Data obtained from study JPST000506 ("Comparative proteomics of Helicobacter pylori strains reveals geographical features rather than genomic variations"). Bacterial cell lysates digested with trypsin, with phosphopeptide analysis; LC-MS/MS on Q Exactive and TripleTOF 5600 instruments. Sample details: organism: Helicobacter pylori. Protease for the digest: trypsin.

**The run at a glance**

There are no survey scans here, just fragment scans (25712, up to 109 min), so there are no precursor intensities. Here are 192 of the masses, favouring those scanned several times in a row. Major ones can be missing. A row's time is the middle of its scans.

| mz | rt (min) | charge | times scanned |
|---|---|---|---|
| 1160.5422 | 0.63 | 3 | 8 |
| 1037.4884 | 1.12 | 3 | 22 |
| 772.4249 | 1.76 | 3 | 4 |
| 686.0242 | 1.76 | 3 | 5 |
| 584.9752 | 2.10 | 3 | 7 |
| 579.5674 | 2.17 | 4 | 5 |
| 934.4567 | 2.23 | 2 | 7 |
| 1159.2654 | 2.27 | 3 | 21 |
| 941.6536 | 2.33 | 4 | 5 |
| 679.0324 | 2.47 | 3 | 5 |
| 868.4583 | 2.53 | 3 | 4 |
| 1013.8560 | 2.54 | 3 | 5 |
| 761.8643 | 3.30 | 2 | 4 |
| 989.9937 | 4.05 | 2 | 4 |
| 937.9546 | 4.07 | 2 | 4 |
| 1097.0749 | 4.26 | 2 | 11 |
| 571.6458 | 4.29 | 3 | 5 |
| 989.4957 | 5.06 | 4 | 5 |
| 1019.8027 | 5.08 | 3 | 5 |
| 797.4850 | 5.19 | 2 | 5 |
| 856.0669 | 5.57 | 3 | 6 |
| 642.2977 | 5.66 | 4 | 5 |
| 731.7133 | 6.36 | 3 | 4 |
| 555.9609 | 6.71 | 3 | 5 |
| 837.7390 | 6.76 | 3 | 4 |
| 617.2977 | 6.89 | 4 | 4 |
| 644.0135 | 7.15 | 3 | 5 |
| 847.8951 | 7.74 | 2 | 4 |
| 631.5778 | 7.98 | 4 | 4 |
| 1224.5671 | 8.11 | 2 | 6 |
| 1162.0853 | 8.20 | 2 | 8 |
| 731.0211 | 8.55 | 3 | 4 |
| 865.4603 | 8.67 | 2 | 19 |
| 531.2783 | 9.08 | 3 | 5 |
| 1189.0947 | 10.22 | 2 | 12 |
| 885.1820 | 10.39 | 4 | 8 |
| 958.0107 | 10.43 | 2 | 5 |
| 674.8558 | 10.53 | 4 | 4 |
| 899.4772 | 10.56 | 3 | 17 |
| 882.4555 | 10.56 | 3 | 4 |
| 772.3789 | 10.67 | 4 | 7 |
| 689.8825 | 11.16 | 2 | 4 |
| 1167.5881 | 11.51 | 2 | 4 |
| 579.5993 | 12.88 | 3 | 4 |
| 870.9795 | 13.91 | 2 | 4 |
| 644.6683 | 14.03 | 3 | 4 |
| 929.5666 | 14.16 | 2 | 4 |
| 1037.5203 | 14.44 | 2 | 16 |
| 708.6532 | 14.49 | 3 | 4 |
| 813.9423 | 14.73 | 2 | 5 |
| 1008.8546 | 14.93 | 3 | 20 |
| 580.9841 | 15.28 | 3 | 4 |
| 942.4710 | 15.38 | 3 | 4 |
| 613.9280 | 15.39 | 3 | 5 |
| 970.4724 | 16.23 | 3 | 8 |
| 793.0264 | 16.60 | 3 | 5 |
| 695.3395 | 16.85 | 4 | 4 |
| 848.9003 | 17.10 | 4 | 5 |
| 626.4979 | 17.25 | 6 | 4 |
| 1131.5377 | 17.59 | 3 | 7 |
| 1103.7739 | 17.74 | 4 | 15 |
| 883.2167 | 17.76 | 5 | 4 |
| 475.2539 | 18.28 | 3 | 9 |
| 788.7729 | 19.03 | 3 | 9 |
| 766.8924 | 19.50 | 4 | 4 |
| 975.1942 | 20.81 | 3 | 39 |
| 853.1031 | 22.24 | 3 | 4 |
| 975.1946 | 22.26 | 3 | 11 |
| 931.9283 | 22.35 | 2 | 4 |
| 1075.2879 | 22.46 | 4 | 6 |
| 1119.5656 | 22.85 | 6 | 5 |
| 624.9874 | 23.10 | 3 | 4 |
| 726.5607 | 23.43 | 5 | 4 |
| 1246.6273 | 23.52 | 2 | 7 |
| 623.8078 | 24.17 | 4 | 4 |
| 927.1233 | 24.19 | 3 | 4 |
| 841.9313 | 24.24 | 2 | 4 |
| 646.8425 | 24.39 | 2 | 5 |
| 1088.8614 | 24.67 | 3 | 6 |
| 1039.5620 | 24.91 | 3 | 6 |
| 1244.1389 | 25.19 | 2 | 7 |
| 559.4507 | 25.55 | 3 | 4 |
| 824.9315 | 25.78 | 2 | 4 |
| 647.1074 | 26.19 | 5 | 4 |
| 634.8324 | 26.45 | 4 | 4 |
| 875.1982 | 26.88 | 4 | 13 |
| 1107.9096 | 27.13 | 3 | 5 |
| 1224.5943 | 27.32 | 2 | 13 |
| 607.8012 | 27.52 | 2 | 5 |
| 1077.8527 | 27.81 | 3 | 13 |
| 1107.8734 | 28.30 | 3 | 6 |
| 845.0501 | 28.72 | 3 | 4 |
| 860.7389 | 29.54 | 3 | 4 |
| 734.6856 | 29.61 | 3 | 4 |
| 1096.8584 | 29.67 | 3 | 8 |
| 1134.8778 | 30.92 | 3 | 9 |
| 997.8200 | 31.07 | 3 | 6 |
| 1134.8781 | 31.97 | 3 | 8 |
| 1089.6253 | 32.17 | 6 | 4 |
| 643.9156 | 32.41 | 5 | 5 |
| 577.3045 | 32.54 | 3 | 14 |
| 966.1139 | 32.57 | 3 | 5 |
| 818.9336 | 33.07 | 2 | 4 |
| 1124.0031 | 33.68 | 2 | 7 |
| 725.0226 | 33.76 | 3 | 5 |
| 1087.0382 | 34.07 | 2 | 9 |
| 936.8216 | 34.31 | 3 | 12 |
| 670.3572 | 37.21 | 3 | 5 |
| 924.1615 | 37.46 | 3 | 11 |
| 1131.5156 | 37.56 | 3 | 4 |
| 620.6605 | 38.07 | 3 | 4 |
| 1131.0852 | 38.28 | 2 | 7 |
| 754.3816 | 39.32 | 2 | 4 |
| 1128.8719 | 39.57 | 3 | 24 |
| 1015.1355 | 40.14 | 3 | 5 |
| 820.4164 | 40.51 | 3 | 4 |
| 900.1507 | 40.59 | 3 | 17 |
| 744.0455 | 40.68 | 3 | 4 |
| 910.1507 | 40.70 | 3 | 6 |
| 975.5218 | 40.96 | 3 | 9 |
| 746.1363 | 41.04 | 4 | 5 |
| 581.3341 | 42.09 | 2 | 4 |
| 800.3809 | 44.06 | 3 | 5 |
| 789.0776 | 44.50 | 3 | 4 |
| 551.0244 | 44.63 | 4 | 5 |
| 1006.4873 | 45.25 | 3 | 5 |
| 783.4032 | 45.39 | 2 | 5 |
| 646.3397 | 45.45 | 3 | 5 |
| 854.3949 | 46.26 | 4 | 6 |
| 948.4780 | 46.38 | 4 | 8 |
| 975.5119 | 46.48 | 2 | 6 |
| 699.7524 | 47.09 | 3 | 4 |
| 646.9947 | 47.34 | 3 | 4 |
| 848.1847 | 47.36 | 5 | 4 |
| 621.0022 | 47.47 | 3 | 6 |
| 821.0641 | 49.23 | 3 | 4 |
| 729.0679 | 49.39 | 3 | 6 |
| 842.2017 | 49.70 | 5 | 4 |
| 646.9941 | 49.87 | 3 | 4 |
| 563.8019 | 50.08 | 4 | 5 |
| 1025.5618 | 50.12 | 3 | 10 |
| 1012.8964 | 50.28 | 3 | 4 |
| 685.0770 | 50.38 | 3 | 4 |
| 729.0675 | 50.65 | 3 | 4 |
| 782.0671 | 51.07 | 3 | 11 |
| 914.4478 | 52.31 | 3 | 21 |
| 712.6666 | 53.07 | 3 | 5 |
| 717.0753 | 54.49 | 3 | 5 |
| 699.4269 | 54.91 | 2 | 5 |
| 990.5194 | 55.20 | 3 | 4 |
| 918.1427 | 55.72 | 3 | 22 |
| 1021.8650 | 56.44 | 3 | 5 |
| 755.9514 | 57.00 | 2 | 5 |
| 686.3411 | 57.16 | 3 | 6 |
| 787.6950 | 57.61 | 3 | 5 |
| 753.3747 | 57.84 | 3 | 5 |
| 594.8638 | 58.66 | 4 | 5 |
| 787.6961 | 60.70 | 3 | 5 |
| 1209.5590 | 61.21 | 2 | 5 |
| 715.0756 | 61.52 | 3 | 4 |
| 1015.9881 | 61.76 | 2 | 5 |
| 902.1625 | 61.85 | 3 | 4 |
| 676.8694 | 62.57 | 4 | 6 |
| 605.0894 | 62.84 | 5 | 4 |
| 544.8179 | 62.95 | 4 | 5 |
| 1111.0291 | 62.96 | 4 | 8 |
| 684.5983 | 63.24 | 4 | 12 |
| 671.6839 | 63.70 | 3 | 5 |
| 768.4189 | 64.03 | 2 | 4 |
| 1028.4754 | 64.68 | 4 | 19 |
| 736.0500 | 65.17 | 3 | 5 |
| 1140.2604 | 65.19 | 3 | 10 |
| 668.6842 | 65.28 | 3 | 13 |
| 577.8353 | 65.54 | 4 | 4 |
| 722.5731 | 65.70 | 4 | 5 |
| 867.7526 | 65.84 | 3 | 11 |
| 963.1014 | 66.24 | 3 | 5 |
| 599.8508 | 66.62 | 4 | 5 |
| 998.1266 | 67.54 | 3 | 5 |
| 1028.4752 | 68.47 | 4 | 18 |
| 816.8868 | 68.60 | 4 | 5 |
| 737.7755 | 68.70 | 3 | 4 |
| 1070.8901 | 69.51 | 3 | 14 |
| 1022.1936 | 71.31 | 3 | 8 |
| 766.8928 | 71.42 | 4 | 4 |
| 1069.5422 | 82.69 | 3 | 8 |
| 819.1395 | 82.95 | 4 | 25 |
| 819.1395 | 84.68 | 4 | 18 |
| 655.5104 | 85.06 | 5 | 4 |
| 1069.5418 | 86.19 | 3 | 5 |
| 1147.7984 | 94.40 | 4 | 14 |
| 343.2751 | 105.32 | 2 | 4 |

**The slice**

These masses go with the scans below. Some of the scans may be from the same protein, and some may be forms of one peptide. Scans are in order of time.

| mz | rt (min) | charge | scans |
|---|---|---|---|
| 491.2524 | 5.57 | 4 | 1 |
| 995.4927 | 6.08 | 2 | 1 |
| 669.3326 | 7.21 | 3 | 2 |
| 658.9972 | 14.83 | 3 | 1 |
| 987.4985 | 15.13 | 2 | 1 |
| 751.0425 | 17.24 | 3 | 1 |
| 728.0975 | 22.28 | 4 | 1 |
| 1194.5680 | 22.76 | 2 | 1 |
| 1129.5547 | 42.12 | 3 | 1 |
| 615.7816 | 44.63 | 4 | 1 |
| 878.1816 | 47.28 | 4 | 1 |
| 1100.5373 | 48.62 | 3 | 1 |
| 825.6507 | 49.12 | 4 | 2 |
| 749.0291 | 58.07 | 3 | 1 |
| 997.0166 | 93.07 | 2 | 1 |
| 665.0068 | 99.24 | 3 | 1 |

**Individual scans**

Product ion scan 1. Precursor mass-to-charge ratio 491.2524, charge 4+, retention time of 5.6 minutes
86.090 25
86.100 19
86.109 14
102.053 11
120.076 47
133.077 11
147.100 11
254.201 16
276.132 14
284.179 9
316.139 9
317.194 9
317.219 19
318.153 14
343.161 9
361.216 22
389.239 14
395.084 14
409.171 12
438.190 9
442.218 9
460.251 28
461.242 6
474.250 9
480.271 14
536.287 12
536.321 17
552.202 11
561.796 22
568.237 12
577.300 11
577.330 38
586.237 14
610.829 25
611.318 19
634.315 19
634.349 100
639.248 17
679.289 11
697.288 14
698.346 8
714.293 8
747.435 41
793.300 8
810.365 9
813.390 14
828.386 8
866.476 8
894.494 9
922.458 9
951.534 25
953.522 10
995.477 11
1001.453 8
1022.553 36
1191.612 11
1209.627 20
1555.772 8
Putative peptide: EDLNNAGLIAGFIGPYGLK - 99%
Ions assigned:
m/z 634.349: y6
m/z 747.435: y7
m/z 577.330: y5
m/z 1022.553: y10
m/z 951.534: y9
m/z 317.219: y3
m/z 639.248: b6-H2O
m/z 697.288: b7-NH3
m/z 480.271: y4
m/z 276.132: internal AGF
m/z 586.237: b5
m/z 568.237: b5-H2O
m/z 102.053: a1
m/z 922.458: b9-H2O
m/z 343.161: internal DLN
m/z 810.365: b8-NH3
m/z 894.494: y8
m/z 714.293: b7

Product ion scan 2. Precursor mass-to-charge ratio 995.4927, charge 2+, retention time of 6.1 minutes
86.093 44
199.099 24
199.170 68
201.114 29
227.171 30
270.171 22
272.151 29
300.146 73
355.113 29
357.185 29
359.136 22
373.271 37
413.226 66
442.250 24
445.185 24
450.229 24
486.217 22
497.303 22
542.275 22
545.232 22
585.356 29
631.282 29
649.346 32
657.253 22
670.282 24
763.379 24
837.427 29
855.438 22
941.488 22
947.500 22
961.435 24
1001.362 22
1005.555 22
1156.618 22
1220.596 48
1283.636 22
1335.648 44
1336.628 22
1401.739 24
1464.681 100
Putative peptide: ILADIEDSQNEIEM[+15.9949]LLK - 99%
Ions assigned:
m/z 1464.681: y12
m/z 300.146: internal LAD
m/z 199.170: a2
m/z 413.226: b4
m/z 1220.596: y10
m/z 1335.648: y11
m/z 86.093: immonium L/I
m/z 373.271: y3
m/z 649.346: y5
m/z 227.171: b2
m/z 585.356: y5-CH4SO
m/z 445.185: internal IEDS
m/z 486.217: internal NEIE
m/z 1005.555: y8

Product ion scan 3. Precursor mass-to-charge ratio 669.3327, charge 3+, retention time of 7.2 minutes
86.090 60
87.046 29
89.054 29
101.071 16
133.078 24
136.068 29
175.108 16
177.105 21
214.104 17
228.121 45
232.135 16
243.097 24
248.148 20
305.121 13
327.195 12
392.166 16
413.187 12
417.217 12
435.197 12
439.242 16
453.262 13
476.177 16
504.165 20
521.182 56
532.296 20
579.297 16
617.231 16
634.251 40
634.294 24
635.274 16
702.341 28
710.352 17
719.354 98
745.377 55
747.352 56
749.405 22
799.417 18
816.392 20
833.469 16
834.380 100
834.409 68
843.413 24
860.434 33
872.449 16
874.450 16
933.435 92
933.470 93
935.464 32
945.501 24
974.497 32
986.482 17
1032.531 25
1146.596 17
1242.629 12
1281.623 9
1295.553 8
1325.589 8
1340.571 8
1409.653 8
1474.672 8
Putative peptide: [+57.0215]-GQYDLILNVVDSTNLER - 70% or GQYD[+57.0215]LILNVVDSTNLER - 5%
The fragments leave the site open.
Ions assigned for the leading candidate:
m/z 719.354: y6
m/z 933.470: y8
m/z 834.409: y7
m/z 521.182: b4
m/z 747.352: b6
m/z 860.434: b7
m/z 974.497: b8
m/z 702.341: y6-NH3
m/z 1032.531: y9
m/z 843.413: b7-NH3
m/z 634.294: b5
m/z 816.392: y7-H2O
m/z 504.165: b4-NH3
m/z 1146.596: y10
m/z 101.071: immonium Q
m/z 1242.629: y11-NH3

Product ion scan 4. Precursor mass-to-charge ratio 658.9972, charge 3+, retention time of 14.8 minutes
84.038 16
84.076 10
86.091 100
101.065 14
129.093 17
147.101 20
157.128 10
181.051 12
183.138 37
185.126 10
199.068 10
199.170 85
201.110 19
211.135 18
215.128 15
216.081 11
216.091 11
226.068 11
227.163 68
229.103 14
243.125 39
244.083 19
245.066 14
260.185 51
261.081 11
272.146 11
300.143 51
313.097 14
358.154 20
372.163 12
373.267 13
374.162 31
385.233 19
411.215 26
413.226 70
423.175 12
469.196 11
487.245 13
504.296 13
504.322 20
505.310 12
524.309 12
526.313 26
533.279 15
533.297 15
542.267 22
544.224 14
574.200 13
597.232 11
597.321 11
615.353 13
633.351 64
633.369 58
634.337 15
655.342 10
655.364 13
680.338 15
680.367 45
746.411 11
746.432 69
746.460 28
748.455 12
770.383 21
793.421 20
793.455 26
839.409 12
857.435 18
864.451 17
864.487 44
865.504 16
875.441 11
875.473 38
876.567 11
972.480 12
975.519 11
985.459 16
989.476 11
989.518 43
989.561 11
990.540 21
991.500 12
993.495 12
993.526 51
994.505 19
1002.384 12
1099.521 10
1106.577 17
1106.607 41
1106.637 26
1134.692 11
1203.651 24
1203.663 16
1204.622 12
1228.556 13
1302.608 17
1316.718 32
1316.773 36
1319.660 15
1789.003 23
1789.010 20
Putative peptide: ILADIEDSQNEIEMLLK as its M+1 isotope - 99%
Ions assigned:
m/z 413.226: b4
m/z 633.369: y5
m/z 260.185: y2
m/z 989.518: y8
m/z 875.473: y7
m/z 746.460: y6
m/z 526.313: b5
m/z 770.383: b7
m/z 504.322: y4
m/z 358.154: internal DIE
m/z 857.435: b8
m/z 1302.608: y11-NH3
m/z 985.459: b9
m/z 1319.660: y11
m/z 615.353: y5-H2O
m/z 373.267: y3
m/z 1228.556: b11
m/z 655.364: b6
m/z 972.480: y8-NH3
m/z 1204.622: y10
m/z 839.409: b8-H2O
m/z 1099.521: b10

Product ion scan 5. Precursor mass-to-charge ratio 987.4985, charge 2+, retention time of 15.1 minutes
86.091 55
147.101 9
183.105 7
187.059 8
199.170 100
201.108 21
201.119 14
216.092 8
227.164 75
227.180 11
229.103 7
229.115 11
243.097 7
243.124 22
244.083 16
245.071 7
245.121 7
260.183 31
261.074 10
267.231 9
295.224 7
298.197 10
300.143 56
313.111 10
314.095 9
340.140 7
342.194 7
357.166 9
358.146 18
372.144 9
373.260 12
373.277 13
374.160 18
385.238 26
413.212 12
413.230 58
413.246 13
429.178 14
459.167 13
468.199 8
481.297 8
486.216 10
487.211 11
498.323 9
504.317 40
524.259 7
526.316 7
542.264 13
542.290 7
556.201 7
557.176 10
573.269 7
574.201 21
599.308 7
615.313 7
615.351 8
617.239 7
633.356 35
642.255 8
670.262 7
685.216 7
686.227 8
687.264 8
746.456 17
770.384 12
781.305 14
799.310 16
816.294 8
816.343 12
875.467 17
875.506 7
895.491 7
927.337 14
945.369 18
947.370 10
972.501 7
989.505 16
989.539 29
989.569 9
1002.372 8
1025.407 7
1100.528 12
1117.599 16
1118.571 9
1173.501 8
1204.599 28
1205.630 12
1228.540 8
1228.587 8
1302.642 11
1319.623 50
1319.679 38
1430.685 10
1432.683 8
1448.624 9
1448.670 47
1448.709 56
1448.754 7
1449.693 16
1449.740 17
Against scan 2, the neutral mass is about 15.99 Da lighter. Recurring here: scan 2's y3. Moved by the same mass: scan 2's y5 to 633.356, y10 to 1204.599, y11 to 1319.679, y12 to 1448.709.
Putative peptide: ILADIEDSQNEIEMLLK - 99%
Ions assigned:
m/z 1448.709: y12
m/z 504.317: y4
m/z 1319.679: y11
m/z 633.356: y5
m/z 989.539: y8
m/z 1204.599: y10
m/z 746.456: y6
m/z 1449.693: y12 M+1
m/z 1117.599: y9
m/z 373.277: y3
m/z 413.246: b4
m/z 770.384: b7
m/z 1100.528: y9-NH3
m/z 1302.642: y11-NH3
m/z 227.180: b2
m/z 486.216: internal NEIE
m/z 1430.685: y12-H2O
m/z 1228.587: b11
m/z 615.351: y5-H2O
m/z 972.501: y8-NH3
m/z 526.316: b5
m/z 875.506: y7

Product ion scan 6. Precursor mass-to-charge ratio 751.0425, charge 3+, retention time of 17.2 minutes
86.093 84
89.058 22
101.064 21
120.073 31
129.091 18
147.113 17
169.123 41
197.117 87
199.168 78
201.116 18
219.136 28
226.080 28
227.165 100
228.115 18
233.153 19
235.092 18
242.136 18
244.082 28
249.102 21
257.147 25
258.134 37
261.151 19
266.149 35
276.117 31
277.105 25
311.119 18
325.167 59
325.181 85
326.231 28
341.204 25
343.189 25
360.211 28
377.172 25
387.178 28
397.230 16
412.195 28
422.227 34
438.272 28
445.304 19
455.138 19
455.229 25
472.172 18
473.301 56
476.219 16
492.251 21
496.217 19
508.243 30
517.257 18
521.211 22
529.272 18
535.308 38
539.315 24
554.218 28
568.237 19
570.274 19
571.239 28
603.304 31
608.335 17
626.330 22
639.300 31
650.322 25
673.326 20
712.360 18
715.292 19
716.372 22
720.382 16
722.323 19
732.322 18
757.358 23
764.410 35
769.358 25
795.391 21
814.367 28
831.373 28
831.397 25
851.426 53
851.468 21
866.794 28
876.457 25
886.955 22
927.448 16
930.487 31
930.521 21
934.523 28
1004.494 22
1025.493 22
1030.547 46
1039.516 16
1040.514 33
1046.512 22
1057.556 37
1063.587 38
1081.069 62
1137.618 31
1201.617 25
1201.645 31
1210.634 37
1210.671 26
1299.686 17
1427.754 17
Putative peptide: no reliable match

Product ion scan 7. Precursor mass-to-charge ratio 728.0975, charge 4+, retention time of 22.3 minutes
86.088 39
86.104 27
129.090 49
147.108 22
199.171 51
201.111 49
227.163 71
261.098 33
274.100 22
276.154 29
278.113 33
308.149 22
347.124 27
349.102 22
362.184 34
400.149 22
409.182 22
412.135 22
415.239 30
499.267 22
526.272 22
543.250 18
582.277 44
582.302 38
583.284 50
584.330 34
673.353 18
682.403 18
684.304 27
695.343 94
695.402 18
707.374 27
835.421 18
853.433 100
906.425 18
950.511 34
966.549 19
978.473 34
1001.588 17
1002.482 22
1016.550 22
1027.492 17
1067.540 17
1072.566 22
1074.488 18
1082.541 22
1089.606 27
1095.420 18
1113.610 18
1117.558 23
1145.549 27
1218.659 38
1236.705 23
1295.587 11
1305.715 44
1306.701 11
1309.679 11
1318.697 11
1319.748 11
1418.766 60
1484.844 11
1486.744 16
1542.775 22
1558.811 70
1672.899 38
Putative peptide: none found

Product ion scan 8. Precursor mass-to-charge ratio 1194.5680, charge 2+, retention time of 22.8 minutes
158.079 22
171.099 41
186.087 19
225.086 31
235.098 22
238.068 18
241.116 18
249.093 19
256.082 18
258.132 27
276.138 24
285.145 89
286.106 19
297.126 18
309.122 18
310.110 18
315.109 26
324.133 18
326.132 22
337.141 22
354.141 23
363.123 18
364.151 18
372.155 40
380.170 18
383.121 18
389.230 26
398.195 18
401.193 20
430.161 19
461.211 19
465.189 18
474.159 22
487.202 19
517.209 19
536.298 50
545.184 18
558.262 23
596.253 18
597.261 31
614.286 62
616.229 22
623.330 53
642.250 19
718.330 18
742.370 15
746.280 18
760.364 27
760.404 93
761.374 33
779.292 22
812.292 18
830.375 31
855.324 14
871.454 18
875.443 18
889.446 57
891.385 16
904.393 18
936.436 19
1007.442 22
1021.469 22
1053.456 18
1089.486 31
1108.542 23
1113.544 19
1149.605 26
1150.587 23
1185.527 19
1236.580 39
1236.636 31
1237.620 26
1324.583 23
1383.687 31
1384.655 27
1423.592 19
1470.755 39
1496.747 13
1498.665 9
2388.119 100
Putative peptide: AVNASDGMTASFSFLEHSFLEK - 90%
Ions assigned:
m/z 2388.119: prec
m/z 760.404: y6
m/z 285.145: b3
m/z 889.446: y7
m/z 623.330: y5
m/z 536.298: y4
m/z 1470.755: y12
m/z 1236.636: y10
m/z 597.261: b7-H2O
m/z 1383.687: y11
m/z 1149.605: y9
m/z 1237.620: y10 M+1
m/z 389.230: y3
m/z 354.141: internal EHS
m/z 558.262: b6
m/z 1185.527: prec-H2O(2+)
m/z 871.454: y7-H2O
m/z 742.370: y6-H2O

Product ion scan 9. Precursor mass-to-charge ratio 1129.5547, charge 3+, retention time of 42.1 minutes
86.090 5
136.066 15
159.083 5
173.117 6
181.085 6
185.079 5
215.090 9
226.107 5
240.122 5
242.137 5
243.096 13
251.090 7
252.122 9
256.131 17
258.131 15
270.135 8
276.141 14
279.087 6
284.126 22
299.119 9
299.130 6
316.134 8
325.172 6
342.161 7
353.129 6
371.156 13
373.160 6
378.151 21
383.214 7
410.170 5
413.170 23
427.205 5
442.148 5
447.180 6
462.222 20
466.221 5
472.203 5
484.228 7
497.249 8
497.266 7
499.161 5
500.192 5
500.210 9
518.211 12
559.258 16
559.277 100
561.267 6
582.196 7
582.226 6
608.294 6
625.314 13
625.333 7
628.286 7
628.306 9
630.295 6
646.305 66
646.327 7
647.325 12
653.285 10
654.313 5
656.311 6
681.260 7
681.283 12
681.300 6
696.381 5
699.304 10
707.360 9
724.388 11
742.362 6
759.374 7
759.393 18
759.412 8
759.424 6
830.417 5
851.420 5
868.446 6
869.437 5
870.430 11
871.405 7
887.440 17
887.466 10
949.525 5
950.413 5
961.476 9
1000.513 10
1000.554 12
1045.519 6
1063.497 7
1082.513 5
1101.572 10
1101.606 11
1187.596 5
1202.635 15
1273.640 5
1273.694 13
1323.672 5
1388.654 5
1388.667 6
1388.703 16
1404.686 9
Putative peptide: VDYYGTPTALNQVGSVM[+15.9949]SVDATTLQISPWEK - 90%
Ions assigned:
m/z 559.277: y4
m/z 256.131: internal GTP
m/z 1388.703: y12
m/z 1202.635: y10
m/z 1273.694: y11
m/z 681.283: b6-H2O
m/z 1000.554: y8
m/z 870.430: y7-NH3
m/z 1101.606: y9
m/z 887.466: y7
m/z 699.304: b6
m/z 1404.686: b13-H2O
m/z 500.210: internal SPWE
m/z 628.306: y5-H2O
m/z 759.412: y6
m/z 1063.497: b10-H2O
m/z 625.333: internal PTALNQ
m/z 646.327: y5
m/z 742.362: y6-NH3
m/z 950.413: b9-H2O
m/z 869.437: y7-H2O

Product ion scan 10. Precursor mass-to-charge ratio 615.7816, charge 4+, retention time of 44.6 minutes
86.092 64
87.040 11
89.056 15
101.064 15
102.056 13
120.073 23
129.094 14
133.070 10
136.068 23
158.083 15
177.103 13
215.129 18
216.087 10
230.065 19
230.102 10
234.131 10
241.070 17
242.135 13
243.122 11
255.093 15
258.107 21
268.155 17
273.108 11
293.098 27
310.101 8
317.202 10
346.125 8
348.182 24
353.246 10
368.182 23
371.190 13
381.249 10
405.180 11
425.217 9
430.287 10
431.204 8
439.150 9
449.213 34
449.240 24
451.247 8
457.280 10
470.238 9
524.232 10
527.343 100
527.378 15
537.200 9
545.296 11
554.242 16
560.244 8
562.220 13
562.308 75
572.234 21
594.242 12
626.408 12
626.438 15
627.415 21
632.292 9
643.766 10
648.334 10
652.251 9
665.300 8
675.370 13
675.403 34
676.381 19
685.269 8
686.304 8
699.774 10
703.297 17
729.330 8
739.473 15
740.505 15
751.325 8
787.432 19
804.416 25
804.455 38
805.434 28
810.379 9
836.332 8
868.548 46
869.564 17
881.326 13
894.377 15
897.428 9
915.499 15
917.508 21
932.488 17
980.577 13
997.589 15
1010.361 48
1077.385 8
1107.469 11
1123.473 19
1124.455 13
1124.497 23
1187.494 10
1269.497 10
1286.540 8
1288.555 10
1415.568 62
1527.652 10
Putative peptide: NDDNIDH[+57.0215]EIYELQEILTNSK - 35% or [+57.0215]-NDDNIDHEIYELQEILTNSK - 15% or NDDNID[+57.0215]HEIYELQEILTNSK - 10% or ND[+57.0215]DNIDHEIYELQEILTNSK - 5%
The fragments leave the site open.
Ions assigned for the leading candidate:
m/z 562.308: y5
m/z 1415.568: b11
m/z 1010.361: b8
m/z 804.455: y7
m/z 675.403: y6
m/z 348.182: y3
m/z 449.240: y4
m/z 572.234: b5
m/z 1123.473: b9
m/z 787.432: y7-NH3
m/z 932.488: y8
m/z 554.242: b5-H2O
m/z 915.499: y8-NH3
m/z 562.220: b9(2+)
m/z 371.190: internal ELQ
m/z 102.056: immonium E
m/z 881.326: b7
m/z 545.296: y5-NH3
m/z 643.766: b10(2+)
m/z 699.774: b11-NH3(2+)
m/z 1269.497: b10-NH3
m/z 439.150: internal DH[+57.0215]E
m/z 1286.540: b10

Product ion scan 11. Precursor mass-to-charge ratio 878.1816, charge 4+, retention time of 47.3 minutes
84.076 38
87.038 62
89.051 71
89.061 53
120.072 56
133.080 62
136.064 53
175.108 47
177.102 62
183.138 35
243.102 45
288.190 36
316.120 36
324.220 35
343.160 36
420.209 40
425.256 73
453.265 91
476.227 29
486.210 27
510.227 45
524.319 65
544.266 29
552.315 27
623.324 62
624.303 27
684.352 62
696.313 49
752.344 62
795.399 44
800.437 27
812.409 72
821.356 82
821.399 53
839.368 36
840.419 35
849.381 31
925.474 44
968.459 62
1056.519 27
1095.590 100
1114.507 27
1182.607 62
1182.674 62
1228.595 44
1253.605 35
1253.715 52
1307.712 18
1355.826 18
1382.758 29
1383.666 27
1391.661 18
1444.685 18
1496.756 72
Putative peptide: [+57.0215]-APHFLESFQNYAPLLEVNEASGLLQC[+57.0215]VHLR - 50% or APH[+57.0215]FLESFQNYAPLLEVNEASGLLQC[+57.0215]VHLR - 20%
The fragments leave the site open.
Ions assigned for the leading candidate:
m/z 1095.590: y9
m/z 453.265: internal PLLE
m/z 425.256: y3
m/z 812.409: y6
m/z 1496.756: y13
m/z 524.319: y4
m/z 623.324: b5
m/z 684.352: y5
m/z 752.344: b6
m/z 968.459: b8-H2O
m/z 1182.674: y10
m/z 821.399: b7-H2O
m/z 1253.715: y11
m/z 696.313: b11(2+)
m/z 243.102: internal QN
m/z 510.227: b4
m/z 795.399: y6-NH3
m/z 925.474: y7
m/z 1228.595: b10
m/z 420.209: b7(2+)
m/z 343.160: internal EVN
m/z 288.190: y2
m/z 839.368: b7
m/z 324.220: internal PLL
m/z 1253.605: y22-H2O(2+)
m/z 1382.758: y12
m/z 624.303: internal PHFLE
m/z 1114.507: b9
m/z 1391.661: b11
m/z 1444.685: b12-H2O

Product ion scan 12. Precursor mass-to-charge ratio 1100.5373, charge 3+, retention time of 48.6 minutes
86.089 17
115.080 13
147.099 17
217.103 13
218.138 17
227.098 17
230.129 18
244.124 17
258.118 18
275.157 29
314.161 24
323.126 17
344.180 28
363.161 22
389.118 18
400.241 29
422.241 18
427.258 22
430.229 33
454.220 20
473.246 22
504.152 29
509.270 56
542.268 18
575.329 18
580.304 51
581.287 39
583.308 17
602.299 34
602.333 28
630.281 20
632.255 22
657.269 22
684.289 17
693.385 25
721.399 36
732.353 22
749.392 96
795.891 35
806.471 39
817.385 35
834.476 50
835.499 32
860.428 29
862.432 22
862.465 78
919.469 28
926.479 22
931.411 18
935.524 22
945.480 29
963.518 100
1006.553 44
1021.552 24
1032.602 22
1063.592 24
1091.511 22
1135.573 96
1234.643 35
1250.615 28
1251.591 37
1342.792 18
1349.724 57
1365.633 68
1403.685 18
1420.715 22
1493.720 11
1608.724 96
Putative peptide: RVSSATFITGDDDKDLASADDIEALIASFGAK - 98%
Ions assigned:
m/z 963.518: b9
m/z 1608.724: b15
m/z 749.392: b7
m/z 1135.573: b11
m/z 862.465: b8
m/z 1365.633: b13
m/z 1349.724: y13
m/z 509.270: y5
m/z 580.304: y6
m/z 834.476: a8
m/z 1006.553: y10
m/z 806.471: y8
m/z 721.399: a7
m/z 795.891: b15-H2O(2+)
m/z 1234.643: y12
m/z 430.229: b4
m/z 945.480: b9-H2O
m/z 602.333: b6
m/z 1250.615: b12
m/z 693.385: y7
m/z 1420.715: y14
m/z 363.161: internal ASFG
m/z 427.258: internal IEAL
m/z 473.246: b9-H2O(2+)
m/z 732.353: b7-NH3
m/z 935.524: a9
m/z 422.241: y4
m/z 1403.685: y14-NH3
m/z 244.124: internal DK
m/z 1493.720: b14

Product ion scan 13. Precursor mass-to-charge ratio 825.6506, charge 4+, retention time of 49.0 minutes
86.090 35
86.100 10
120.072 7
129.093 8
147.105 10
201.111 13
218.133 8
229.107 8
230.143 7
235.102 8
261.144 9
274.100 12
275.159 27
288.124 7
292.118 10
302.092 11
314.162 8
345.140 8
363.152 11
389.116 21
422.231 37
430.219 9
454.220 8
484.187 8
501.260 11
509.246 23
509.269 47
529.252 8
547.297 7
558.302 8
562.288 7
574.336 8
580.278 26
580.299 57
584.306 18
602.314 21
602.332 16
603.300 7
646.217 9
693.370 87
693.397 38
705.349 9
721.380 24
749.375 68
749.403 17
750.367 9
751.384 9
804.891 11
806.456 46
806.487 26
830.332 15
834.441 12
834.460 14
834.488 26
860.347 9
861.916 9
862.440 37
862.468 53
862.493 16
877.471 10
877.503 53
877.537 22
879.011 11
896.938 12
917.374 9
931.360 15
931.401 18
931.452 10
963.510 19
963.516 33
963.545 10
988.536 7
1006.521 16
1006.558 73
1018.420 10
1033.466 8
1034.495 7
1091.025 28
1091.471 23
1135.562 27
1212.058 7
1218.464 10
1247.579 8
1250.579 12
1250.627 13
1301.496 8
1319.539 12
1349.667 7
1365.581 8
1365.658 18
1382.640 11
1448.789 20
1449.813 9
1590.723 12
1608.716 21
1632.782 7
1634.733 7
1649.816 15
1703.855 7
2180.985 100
The same neutral mass as scan 12, in a different charge state and at about the same time. Recurring here: scan 12's b13, b15, y4, y5, y6, y7, y8 and y10.
Putative peptide: RVSSATFITGDDDKDLASADDIEALIASFGAK - 99%
Ions assigned:
m/z 2180.985: b21
m/z 1006.558: y10
m/z 580.299: y6
m/z 862.468: b8
m/z 877.503: y9
m/z 509.269: y5
m/z 693.397: y7
m/z 422.231: y4
m/z 963.516: b9
m/z 1091.025: b21(2+)
m/z 1135.562: b11
m/z 834.488: a8
m/z 806.487: y8
m/z 1608.716: b15
m/z 584.306: b6-H2O
m/z 1365.658: b13
m/z 749.403: b7
m/z 602.332: b6
m/z 896.938: b17(2+)
m/z 1590.723: b15-H2O
m/z 274.100: internal TGD
m/z 1250.579: b12
m/z 501.260: b5
m/z 804.891: b15(2+)
m/z 302.092: internal ADD
m/z 931.452: b18-H2O(2+)
m/z 1033.466: b20(2+)
m/z 345.140: internal ASAD
m/z 235.102: internal SF
m/z 1247.579: b24(2+)
m/z 574.336: a6
m/z 562.288: y6-H2O
m/z 988.536: y10-H2O
m/z 1349.667: y13
m/z 1703.855: b16-H2O
m/z 1212.058: b23(2+)

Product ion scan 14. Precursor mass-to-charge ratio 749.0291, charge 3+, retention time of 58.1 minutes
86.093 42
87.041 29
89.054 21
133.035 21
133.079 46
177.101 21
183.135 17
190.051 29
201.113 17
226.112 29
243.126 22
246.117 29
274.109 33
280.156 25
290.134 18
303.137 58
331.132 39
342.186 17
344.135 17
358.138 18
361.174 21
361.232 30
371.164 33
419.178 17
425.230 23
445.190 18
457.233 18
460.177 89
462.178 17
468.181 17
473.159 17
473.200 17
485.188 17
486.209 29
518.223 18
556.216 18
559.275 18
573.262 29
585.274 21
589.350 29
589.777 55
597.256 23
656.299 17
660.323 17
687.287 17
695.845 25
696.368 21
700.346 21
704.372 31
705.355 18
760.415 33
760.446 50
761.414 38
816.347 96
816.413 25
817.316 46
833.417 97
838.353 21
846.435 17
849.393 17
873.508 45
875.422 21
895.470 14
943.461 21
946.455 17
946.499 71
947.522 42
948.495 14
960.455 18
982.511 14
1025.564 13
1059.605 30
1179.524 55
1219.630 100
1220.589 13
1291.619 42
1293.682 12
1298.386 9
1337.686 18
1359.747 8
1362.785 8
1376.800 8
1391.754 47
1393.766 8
Putative peptide: [+57.0215]-C[+57.0215]IELNEPIC[+57.0215]ILEDDITLK - 70%
Ions assigned:
m/z 1219.630: y10
m/z 833.417: y7
m/z 816.347: b6
m/z 460.177: b3
m/z 946.499: y8
m/z 303.137: a2
m/z 86.093: immonium L/I
m/z 331.132: b2
m/z 371.164: internal PIC[+57.0215]
m/z 704.372: y6
m/z 361.232: y3
m/z 1059.605: y9
m/z 589.350: y5
m/z 486.209: internal ELNE
m/z 573.262: b4
m/z 816.413: y7-NH3
m/z 445.190: internal DDIT
m/z 687.287: b5

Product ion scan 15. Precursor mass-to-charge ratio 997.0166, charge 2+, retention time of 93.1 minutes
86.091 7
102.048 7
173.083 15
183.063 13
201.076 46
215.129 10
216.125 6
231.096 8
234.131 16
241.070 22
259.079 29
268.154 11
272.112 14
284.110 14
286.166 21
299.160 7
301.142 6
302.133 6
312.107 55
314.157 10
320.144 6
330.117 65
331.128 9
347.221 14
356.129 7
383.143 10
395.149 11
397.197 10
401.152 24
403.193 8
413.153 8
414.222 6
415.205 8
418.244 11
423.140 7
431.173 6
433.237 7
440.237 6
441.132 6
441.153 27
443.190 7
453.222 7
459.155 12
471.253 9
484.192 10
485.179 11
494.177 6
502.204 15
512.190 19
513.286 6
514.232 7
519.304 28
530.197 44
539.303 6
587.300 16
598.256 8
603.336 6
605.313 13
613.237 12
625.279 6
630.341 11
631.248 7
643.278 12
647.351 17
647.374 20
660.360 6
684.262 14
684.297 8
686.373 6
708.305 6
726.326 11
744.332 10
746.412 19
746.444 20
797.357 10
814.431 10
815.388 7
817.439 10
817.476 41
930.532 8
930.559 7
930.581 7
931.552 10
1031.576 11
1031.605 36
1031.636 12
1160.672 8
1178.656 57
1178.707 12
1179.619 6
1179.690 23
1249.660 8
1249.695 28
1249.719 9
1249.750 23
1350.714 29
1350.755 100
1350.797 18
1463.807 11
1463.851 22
Putative peptide: EAEEAVNAFTLAVETALSK - 90%
Ions assigned:
m/z 330.117: b3
m/z 312.107: b3-H2O
m/z 201.076: b2
m/z 530.197: b5
m/z 519.304: y5
m/z 441.153: b4-H2O
m/z 1179.690: y11
m/z 512.190: b5-H2O
m/z 234.131: y2
m/z 173.083: a2
m/z 502.204: a5
m/z 347.221: y3
m/z 459.155: b4
m/z 418.244: y4
m/z 1463.807: y14
m/z 630.341: y6-H2O
m/z 797.357: b8-NH3
m/z 931.552: y9
m/z 216.125: y2-H2O
m/z 431.173: a4
m/z 302.133: a3

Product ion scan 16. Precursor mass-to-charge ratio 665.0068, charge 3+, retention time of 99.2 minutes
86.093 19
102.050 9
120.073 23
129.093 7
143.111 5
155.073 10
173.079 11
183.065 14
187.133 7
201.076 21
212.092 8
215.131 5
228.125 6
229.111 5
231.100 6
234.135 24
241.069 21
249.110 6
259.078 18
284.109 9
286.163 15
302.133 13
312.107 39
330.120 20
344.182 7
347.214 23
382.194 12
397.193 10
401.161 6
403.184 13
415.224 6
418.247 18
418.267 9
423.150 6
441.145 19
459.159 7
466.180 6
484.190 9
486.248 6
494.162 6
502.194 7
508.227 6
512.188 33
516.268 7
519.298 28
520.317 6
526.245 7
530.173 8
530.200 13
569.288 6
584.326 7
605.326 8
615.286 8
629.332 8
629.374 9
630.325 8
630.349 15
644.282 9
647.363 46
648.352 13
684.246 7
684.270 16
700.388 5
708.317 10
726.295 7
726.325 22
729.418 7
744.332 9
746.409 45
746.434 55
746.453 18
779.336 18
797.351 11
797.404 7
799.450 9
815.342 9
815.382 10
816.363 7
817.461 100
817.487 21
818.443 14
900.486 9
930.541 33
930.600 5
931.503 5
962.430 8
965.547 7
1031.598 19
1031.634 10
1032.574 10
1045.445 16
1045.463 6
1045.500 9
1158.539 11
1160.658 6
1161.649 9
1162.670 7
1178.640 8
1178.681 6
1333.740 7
Same neutral mass as scan 15, in a different charge state, but 6 min later. Shared peaks include that scan's b2, b3, b4, b5, y2, y3 and y5.
Putative peptide: EAEEAVNAFTLAVETALSK - 90%
Ions assigned:
m/z 312.107: b3-H2O
m/z 512.188: b5-H2O
m/z 519.298: y5
m/z 234.135: y2
m/z 347.214: y3
m/z 201.076: b2
m/z 330.120: b3
m/z 441.145: b4-H2O
m/z 86.093: immonium L/I
m/z 1045.445: b10-NH3
m/z 630.349: y6-H2O
m/z 818.443: y8
m/z 530.200: b5
m/z 648.352: y6
m/z 302.133: a3
m/z 797.351: b8-NH3
m/z 1158.539: b11-NH3
m/z 1032.574: y10
m/z 102.050: a1
m/z 1161.649: y11-H2O
m/z 418.267: y4
m/z 459.159: b4
m/z 726.295: b7-NH3
m/z 1162.670: y11-H2O M+1
m/z 729.418: y7-H2O
m/z 401.161: internal AEEA
m/z 931.503: y9

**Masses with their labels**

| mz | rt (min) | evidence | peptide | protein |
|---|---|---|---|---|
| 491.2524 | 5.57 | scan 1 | EDLNNAGLIAGFIGPYGLK | a variant or close relative of proS |
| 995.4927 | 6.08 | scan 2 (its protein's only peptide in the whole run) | ILADIEDSQNEIEM[+15.9949]LLK | HP_1531 (rests on one peptide) |
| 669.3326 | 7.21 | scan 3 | [+57.0215]-GQYDLILNVVDSTNLER (uncertain) | feoB, if the peptide is right |
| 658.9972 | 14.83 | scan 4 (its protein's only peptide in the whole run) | ILADIEDSQNEIEMLLK as its M+1 isotope | HP_1531 (rests on one peptide) |
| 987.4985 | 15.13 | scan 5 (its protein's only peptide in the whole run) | ILADIEDSQNEIEMLLK | HP_1531 (rests on one peptide) |
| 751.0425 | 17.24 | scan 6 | no label | - |
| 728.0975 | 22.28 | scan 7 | no label | - |
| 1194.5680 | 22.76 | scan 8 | AVNASDGMTASFSFLEHSFLEK | guaA |
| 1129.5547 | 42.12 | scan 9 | VDYYGTPTALNQVGSVM[+15.9949]SVDATTLQISPWEK | a variant or close relative of frr |
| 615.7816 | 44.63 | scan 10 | NDDNIDH[+57.0215]EIYELQEILTNSK (only a guess) | Uncharacterized protein (A0A1Q9JBX2), if the peptide is right |
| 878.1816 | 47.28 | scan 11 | [+57.0215]-APHFLESFQNYAPLLEVNEASGLLQC[+57.0215]VHLR (uncertain) | a variant or close relative of Uncharacterized protein (A0A1Q9JBX2), if the peptide is right |
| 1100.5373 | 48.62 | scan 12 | RVSSATFITGDDDKDLASADDIEALIASFGAK | cheZ |
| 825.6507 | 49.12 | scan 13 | RVSSATFITGDDDKDLASADDIEALIASFGAK | cheZ |
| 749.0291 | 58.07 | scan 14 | [+57.0215]-C[+57.0215]IELNEPIC[+57.0215]ILEDDITLK (uncertain) | a variant or close relative of Lipooligosaccharide 5G8 epitope biosynthesis-associated protein (Lex2B) (A0A238GVD3), if the peptide is right |
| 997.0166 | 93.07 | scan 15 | EAEEAVNAFTLAVETALSK | a variant or close relative of hup |
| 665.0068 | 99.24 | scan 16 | EAEEAVNAFTLAVETALSK | a variant or close relative of hup |